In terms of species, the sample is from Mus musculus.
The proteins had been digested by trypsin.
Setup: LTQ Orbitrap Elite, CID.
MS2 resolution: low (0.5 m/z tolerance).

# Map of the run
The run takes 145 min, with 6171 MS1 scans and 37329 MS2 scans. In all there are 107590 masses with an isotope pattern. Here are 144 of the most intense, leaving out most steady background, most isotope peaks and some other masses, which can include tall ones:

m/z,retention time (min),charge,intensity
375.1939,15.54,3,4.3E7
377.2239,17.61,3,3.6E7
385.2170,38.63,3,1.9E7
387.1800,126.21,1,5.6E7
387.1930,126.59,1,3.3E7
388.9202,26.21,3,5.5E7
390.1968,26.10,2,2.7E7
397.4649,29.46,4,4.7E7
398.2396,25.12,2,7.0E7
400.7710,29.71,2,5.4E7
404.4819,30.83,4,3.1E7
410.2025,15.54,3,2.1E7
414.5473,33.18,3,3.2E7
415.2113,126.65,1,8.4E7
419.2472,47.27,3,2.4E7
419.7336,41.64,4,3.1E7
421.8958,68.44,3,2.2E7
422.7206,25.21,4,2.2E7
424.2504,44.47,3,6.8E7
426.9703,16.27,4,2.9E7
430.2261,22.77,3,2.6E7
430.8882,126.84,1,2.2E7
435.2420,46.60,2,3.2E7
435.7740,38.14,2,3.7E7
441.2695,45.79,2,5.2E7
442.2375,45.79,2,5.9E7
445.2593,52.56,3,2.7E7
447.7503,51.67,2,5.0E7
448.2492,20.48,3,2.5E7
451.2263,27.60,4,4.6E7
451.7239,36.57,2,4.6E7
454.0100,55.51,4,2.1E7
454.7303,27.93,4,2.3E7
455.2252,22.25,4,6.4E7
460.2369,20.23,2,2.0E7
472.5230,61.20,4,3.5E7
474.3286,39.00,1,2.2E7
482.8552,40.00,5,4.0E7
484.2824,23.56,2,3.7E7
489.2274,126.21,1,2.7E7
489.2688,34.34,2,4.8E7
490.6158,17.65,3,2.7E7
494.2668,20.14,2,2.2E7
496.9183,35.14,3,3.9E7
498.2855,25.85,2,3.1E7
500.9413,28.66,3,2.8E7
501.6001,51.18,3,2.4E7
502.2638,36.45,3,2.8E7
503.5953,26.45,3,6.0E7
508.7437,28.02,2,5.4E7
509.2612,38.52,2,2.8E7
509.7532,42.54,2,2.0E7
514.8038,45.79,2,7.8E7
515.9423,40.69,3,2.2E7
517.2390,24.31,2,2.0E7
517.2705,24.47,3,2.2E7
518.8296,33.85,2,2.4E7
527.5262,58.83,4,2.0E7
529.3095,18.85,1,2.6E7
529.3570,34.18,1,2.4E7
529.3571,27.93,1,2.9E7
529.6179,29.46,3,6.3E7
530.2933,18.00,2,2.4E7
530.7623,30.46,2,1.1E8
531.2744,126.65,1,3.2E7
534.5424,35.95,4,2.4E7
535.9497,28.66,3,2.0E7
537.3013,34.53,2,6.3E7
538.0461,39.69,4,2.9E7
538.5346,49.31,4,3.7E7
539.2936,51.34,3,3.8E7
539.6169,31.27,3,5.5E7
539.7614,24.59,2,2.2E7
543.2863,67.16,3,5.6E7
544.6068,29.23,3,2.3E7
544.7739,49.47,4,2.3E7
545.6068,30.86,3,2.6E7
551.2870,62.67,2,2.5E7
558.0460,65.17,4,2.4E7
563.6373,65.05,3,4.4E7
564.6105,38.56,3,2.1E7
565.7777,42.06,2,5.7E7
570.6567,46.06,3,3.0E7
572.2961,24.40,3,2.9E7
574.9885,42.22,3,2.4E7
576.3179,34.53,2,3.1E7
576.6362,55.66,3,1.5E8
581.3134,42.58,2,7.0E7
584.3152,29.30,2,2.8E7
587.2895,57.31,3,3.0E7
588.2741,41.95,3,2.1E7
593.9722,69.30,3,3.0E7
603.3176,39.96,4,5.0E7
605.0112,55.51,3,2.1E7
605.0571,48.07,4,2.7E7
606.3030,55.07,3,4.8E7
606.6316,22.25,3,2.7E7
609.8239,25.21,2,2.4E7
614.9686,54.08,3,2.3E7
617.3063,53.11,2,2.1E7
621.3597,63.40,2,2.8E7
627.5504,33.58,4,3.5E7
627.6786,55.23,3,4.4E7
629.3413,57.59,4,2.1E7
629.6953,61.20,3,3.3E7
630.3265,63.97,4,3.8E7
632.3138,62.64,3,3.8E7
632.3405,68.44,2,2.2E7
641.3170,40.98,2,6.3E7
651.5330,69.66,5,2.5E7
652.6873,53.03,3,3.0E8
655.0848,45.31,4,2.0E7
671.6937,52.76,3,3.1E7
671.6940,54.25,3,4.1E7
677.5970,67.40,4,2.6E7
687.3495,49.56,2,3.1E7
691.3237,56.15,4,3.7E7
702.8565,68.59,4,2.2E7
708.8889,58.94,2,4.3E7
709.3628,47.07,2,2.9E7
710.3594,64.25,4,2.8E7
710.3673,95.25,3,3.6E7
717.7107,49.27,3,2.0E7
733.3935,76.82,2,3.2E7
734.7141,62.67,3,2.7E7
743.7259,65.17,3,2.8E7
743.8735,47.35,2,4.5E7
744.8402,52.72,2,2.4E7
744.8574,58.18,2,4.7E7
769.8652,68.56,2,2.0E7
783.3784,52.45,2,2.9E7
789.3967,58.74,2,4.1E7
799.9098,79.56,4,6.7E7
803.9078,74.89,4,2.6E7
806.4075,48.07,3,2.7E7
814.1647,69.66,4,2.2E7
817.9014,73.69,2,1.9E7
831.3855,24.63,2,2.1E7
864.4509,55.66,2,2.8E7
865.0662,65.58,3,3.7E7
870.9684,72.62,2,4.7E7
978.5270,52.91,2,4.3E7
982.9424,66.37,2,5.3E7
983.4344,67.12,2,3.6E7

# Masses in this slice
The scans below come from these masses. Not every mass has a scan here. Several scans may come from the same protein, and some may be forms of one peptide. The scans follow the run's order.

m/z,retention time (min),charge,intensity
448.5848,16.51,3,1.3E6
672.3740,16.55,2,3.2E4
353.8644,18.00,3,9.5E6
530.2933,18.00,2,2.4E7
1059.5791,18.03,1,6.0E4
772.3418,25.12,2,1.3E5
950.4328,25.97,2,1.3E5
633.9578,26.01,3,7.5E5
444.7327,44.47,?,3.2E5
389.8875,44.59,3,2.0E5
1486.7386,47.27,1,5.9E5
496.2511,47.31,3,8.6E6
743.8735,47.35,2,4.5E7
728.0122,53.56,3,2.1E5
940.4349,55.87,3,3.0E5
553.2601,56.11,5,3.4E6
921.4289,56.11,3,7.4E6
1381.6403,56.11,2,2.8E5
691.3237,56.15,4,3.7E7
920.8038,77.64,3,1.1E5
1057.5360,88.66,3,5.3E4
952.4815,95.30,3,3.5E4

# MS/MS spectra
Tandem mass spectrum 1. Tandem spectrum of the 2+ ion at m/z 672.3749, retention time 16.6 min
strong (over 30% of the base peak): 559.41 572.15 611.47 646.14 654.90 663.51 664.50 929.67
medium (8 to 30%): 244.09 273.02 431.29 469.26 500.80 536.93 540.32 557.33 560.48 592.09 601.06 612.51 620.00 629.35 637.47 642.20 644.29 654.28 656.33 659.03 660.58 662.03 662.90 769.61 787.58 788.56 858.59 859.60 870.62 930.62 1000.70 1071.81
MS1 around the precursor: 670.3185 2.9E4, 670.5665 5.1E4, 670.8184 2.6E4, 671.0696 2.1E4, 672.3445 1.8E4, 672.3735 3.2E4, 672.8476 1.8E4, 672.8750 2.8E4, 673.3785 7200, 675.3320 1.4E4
Suggested sequence: SNAAAAALDKKQR
Confidence in the match: high, 99%
Other contenders: none in contention
Protein: Myosin-7 (Myh7, Q91Z83) (or a close relative)
Ion assignments: y3+ 431.29, b6-NH3+ 469.26, y9++ 500.80, b7-NH3+ 540.32, b7+ 557.33, y4+ 559.41, y4+ 13C 560.48, y11++ 572.15, prec-H2O++ 663.51, y6+ 787.58, y6+ 13C 788.56, y7+ 858.59, y7+ 13C 859.60, y8+ 929.67, y8+ 13C 930.62, y9+ 1000.70, y10+ 1071.81

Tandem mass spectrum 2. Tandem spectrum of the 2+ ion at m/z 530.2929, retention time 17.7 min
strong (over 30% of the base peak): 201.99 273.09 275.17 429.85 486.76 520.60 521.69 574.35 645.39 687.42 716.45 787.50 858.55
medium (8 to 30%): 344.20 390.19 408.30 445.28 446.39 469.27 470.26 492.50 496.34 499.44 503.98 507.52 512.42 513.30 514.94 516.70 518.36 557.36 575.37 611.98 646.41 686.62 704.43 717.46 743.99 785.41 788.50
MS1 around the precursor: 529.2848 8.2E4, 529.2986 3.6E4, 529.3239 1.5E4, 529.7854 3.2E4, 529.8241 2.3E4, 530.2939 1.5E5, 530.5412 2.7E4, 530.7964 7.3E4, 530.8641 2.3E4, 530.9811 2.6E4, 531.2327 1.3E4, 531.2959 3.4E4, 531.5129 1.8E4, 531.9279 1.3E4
Against scan 1, this peptide measures about 284.16 Da lighter. Shifted by that mass: that scan's b7+ to 273.09 (b3+ here), y4+ to 275.17 (y2+ here), y7+ to 574.35 (y5+ here), y8+ to 645.39 (y6+ here), y9+ to 716.45 (y7+ here).
Suggested sequence: SNAAAAALDKK
Confidence in the match: high, 99%
Other contenders: none in contention
Protein: Myosin-7 (Myh7, Q91Z83) (or a close relative)
Ion assignments: b2+ 201.99, b3+ 273.09, y2+ 275.17, b4+ 344.20, y3+ 390.19, y9++ 429.85, b6-NH3+ 469.27, y10++ 486.76, b7+ or y5-NH3+ 557.36, y5+ 574.35, y5+ 13C 575.37, y6+ 645.39, y6+ 13C 646.41, y7+ 716.45, y7+ 13C 717.46, b9+ 785.41, y8+ 787.50, y8+ 13C 788.50, y9+ 858.55

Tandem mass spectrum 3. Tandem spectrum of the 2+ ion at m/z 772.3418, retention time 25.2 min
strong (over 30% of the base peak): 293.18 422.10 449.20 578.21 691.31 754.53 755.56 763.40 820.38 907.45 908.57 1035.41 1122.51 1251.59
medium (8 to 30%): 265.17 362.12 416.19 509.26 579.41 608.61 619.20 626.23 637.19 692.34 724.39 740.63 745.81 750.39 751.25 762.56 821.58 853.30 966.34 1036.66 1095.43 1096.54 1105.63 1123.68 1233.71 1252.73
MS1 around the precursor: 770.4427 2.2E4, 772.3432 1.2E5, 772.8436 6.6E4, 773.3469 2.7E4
Suggested sequence: YEESQSELESSQK
Confidence in the match: high, 99%
Other contenders: none in contention
Protein: Myosin-7 (Myh7, Q91Z83) (or a close relative)
Ion assignments: a2+ 265.17, b2+ 293.18, y3+ 362.12, b3+ 422.10, y4+ 449.20, b4+ 509.26, y5+ 578.21, y5+ 13C 579.41, b5-H2O+ 619.20, y11++ 626.23, b5+ 637.19, y6+ 691.31, y6+ 13C 692.34, b6+ 724.39, prec-H2O++ 763.40, y7+ 820.38, b7+ 853.30, y8+ 907.45, y8+ 13C 908.57, b8+ 966.34, y9+ 1035.41, b9+ 1095.43, b9+ 13C 1096.54, y10+ 1122.51, y10+ 13C 1123.68, y11+ 1251.59, y11+ 13C 1252.73

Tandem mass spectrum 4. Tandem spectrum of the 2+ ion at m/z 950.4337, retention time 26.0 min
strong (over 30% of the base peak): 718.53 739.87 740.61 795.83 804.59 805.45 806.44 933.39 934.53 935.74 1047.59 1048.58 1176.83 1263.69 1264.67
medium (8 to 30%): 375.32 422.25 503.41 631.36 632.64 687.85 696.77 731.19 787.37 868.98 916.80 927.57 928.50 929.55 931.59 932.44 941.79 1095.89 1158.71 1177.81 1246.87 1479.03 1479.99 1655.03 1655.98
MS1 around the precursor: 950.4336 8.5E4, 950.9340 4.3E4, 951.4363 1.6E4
Against scan 3, the neutral mass is about 356.18 Da heavier. Shared peaks include scan 3's b3+. Shifted by that mass: scan 3's y3+ to 718.53 (y6+ here), y5+ to 934.53 (y8+ here), y6+ to 1047.59 (y9+ here), y7+ to 1176.83 (y10+ here), y8+ to 1263.69 (y11+ here).
Suggested sequence: YEESQSELESSQKEAR
Confidence in the match: high, 99%
Other contenders: none in contention
Protein: Myosin-7 (Myh7, Q91Z83) (or a close relative)
Ion assignments: y3+ 375.32, b3+ 422.25, y4+ 503.41, y5+ 631.36, y11++ 632.64, y12++ 696.77, y6+ 718.53, y13-H2O++ 731.19, y13++ 739.87, y7-H2O+ 787.37, y14++ 804.59, y15++ 868.98, y8+ 934.53, prec-H2O++ 941.79, y9+ 1047.59, y9+ 13C 1048.58, y10-H2O+ 1158.71, y10+ 1176.83, y10+ 13C 1177.81, y11+ 1263.69, y11+ 13C 1264.67, y13+ 1479.03, y13+ 13C 1479.99, b14+ 1655.03, b14+ 13C 1655.98

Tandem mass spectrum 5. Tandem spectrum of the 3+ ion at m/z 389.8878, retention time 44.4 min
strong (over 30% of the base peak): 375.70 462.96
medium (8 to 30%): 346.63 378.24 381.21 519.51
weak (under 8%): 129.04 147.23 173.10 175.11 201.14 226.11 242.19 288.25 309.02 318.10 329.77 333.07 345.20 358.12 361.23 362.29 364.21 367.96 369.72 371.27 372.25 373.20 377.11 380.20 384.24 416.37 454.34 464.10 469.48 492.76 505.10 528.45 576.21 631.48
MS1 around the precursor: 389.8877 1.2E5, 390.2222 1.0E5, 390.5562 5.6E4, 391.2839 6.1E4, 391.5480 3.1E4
Suggested sequence: (carb)-SIHELEKIR
Confidence in the match: fairly high, 85%
Other contenders: none of these, very low, 15%
Protein: Myosin-7 (Myh7, Q91Z83)
Ion assignments: y1+ 175.11, b2-H2O+ 226.11, y2+ 288.25, y5++ 329.77, y8+++ 346.63, b3+ 381.21, y3+ 416.37, y7++ 462.96, y8++ 519.51

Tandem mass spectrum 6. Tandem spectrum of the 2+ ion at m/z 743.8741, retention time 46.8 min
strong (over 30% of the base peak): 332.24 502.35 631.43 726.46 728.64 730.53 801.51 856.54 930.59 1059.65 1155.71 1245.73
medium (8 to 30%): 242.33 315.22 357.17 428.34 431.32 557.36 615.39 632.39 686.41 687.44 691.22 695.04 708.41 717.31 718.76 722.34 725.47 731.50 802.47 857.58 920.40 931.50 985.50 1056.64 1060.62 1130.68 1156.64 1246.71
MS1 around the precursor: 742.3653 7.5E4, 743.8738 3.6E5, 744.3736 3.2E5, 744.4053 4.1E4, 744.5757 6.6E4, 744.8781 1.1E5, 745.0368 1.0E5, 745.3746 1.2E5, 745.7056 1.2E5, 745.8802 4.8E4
Suggested sequence: LQDAEEAVEAVNAK
Confidence in the match: high, 99%
Other contenders: none in contention
Protein: Myosin-7 (Myh7, Q91Z83) (or a close relative)
Ion assignments: b2+ 242.33, y3-NH3+ 315.22, y3+ 332.24, b3+ 357.17, b4+ 428.34, y4+ 431.32, y5+ 502.35, b5+ 557.36, y6+ 631.43, y6+ 13C 632.39, b6+ 686.41, y13++ 687.44, y7+ 730.53, y7+ 13C 731.50, y8+ 801.51, y8+ 13C 802.47, b8+ 856.54, b8+ 13C 857.58, y9+ 930.59, y9+ 13C 931.50, b9+ 985.50, b10+ 1056.64, y10+ 1059.65, y10+ 13C 1060.62, y11+ 1130.68, b11+ 1155.71, b11+ 13C 1156.64, y12+ 1245.73, y12+ 13C 1246.71

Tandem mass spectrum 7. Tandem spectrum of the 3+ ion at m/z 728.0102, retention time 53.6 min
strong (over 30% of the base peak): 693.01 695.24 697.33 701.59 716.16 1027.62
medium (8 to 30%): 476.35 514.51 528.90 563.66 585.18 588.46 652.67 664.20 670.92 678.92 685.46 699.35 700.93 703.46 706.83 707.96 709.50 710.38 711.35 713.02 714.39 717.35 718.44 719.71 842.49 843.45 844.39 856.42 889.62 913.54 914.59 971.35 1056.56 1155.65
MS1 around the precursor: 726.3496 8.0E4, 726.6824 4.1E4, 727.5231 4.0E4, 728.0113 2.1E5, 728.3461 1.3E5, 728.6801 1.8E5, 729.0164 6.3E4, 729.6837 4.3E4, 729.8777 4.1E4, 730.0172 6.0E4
Against scan 6, this peptide measures about 695.28 Da heavier. The peaks in common include that scan's b8+, b10+ and b11+. Shifted by that mass: that scan's y3+ to 1027.62 (y9+ here).
Suggested sequence: LQDAEEAVEAVNAKC(triox)SSLEK
Confidence in the match: medium, 75%
Other contenders: none of these, very low, 25%
Protein: Myosin-7 (Myh7, Q91Z83) (or a close relative), if the peptide is right
Ion assignments: y4+ 476.35, y9++ 514.51, b10++ 528.90, y12++ 664.20, b13++ 670.92, y6-NH3+ 697.33, y6+ 714.39, y7+ 842.49, y7+ 13C 843.45, b8+ 856.42, y8+ or y17++ 913.54, y18++ 971.35, y9+ 1027.62, b10+ 1056.56, b11+ 1155.65

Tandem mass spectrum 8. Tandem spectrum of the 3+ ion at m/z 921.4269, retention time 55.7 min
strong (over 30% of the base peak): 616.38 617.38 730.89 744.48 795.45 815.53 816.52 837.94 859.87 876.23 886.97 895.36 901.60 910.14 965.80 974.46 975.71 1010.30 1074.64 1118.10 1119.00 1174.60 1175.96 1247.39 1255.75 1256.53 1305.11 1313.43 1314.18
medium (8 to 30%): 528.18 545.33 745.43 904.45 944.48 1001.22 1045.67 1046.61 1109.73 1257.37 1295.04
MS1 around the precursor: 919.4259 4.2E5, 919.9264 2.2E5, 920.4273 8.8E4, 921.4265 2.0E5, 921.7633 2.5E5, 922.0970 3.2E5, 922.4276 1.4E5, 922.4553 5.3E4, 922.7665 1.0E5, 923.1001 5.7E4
Suggested sequence: HDC(cam)DLLREQYEEETEAKAELQR
Confidence in the match: high, 99%
Other contenders: none in contention
Protein: Myosin-7 (Myh7, Q91Z83)
Ion assignments: b4+ 528.18, y4+ 545.33, y5+ 616.38, y5+ 13C 617.38, y6+ 744.48, y6+ 13C 745.43, y7+ 815.53, y7+ 13C 816.52, b14++ 910.14, y8+ 944.48, b15++ 974.46, b16-H2O++ 1001.22, b16++ 1010.30, y9+ 1045.67, y9+ 13C 1046.61, b18++ 1109.73, y18++ 1118.10, y10+ 1174.60, y19++ 1175.96, y20++ 1255.75, b21++ 1295.04, y21++ 1313.43

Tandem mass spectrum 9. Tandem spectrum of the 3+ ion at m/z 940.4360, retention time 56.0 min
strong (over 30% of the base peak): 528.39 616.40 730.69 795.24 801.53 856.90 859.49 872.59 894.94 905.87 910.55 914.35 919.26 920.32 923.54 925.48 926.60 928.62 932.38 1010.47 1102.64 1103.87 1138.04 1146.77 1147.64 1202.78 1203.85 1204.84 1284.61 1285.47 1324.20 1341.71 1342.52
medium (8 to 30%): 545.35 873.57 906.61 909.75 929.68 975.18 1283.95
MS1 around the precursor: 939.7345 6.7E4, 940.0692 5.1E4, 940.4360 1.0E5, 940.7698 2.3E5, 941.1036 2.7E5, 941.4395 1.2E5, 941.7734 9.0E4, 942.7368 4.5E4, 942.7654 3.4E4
Suggested sequence: no reliable match

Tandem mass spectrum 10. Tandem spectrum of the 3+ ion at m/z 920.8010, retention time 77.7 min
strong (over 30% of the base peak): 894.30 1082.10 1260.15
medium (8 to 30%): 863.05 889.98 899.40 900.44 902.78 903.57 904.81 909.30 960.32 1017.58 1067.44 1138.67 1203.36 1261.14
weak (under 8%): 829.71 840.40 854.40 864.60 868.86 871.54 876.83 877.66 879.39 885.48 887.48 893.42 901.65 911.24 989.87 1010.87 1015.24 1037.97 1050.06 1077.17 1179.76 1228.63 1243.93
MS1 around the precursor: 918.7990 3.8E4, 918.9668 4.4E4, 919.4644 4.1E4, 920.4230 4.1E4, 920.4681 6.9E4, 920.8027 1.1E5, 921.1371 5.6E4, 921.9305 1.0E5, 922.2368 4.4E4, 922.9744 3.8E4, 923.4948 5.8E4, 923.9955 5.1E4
Suggested sequence: LQNEIEDLM(ox)VDVERSN(deam)AAAAALDKK
Confidence in the match: low, 50%
Other contenders: LQNEIEDLM(ox)VDVER(cit)SNAAAAALDKK, very low, 10%; none of these, low, 40%
The doubt is over which residue is modified.
Protein: Myosin-7 (Myh7, Q91Z83) (or a close relative), if the peptide is right
Ion assignments for the leading candidate: b15++ 894.30, y18++ 960.32, y19++ 1017.58, y20++ 1082.10, y21++ 1138.67, y22++ 1203.36, y23++ 1260.15

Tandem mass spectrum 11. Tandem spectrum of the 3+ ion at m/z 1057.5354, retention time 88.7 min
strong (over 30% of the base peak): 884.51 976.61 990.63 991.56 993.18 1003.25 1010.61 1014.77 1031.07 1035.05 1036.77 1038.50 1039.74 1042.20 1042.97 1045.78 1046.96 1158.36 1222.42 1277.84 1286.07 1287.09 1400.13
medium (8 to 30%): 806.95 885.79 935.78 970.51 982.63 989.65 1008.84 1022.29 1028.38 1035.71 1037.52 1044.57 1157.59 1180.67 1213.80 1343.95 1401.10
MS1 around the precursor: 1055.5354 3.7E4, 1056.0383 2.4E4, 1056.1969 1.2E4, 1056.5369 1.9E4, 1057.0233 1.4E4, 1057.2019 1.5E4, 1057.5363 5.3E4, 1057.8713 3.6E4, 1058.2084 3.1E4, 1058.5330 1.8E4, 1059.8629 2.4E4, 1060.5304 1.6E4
Suggested sequence: ENKNLQEEISDLTEQLGSTGKSIHELEK selected as M+1
Confidence in the match: medium, 80%
Other contenders: none of these, very low, 20%
Protein: Myosin-7 (Myh7, Q91Z83), if the peptide is right
Ion assignments: y17++ 935.78, y18++ 993.18, y19++ 1036.77, y21++ or a10+ 1157.59, b21++ 1158.36, y22++ 1222.42, y23++ 1286.07, y25++ 1400.13

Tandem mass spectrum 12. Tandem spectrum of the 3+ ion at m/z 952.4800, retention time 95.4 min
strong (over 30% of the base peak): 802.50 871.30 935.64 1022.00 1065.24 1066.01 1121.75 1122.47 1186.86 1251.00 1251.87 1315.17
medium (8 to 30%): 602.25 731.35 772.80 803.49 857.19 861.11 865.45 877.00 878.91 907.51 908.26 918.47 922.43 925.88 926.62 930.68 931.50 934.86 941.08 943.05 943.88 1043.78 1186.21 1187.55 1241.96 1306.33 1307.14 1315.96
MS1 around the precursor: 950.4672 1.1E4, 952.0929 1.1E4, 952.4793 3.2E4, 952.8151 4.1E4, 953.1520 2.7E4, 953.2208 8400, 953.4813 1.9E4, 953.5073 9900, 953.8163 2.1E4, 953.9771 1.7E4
Suggested sequence: NLQEEISDLTEQLGSTGK(cam)SIHELEK
Confidence in the match: very low, 10%
Other contenders: NLQEEISDLTEQLGSTGKSIH(cam)ELEK, very low, 10%; NLQEEISD(cam)LTEQLGSTGKSIHELEK, very low, 5%; none of these, medium, 75%
The doubt is over which residue is modified.
Protein: Myosin-7 (Myh7, Q91Z83), if the peptide is right
Ion assignments for the leading candidate: y15++ 857.19, b23+++ 861.11, y23+++ 877.00, y16++ 907.51, y18++ 1022.00, y19++ 1065.24, y20++ 1121.75, y21++ 1186.21, y22++ 1251.00

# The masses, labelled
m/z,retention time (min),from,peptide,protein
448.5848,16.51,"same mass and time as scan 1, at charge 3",SNAAAAALDKKQR,Myh7 (or a close relative)
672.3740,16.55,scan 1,SNAAAAALDKKQR,Myh7 (or a close relative)
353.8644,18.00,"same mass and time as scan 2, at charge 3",SNAAAAALDKK,Myh7 (or a close relative)
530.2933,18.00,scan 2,SNAAAAALDKK,Myh7 (or a close relative)
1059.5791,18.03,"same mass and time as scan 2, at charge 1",SNAAAAALDKK,Myh7 (or a close relative)
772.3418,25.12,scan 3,YEESQSELESSQK,Myh7 (or a close relative)
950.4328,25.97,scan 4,YEESQSELESSQKEAR,Myh7 (or a close relative)
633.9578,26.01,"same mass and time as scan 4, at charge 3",YEESQSELESSQKEAR,Myh7 (or a close relative)
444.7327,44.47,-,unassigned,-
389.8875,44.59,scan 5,(carb)-SIHELEKIR,Myh7
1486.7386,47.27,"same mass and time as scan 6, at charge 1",LQDAEEAVEAVNAK,Myh7 (or a close relative)
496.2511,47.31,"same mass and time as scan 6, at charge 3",LQDAEEAVEAVNAK,Myh7 (or a close relative)
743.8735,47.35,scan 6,LQDAEEAVEAVNAK,Myh7 (or a close relative)
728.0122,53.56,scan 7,LQDAEEAVEAVNAKC(triox)SSLEK (uncertain),"Myh7 (or a close relative), if the peptide is right"
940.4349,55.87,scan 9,unassigned,-
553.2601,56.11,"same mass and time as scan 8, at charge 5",HDC(cam)DLLREQYEEETEAKAELQR,Myh7
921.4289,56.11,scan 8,HDC(cam)DLLREQYEEETEAKAELQR,Myh7
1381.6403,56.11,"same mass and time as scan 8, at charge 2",HDC(cam)DLLREQYEEETEAKAELQR,Myh7
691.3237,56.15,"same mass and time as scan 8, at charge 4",HDC(cam)DLLREQYEEETEAKAELQR,Myh7
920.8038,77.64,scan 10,LQNEIEDLM(ox)VDVERSN(deam)AAAAALDKK (uncertain),"Myh7 (or a close relative), if the peptide is right"
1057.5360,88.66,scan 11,ENKNLQEEISDLTEQLGSTGKSIHELEK selected as M+1 (uncertain),"Myh7, if the peptide is right"
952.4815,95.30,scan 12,NLQEEISDLTEQLGSTGK(cam)SIHELEK (only a guess),"Myh7, if the peptide is right"

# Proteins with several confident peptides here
- Scans 1, 2, 3, 4, 5, 6 and 8: 7 peptides of Myosin-7 (Myh7, Q91Z83). These scans cover residues 1338-1359, 1397-1410, 1435-1447, 1460-1475 and 1522-1530 of its 1935 residues. 5 of the peptides could also come from a close relative. Scans 7, 10, 11 and 12 may belong here too.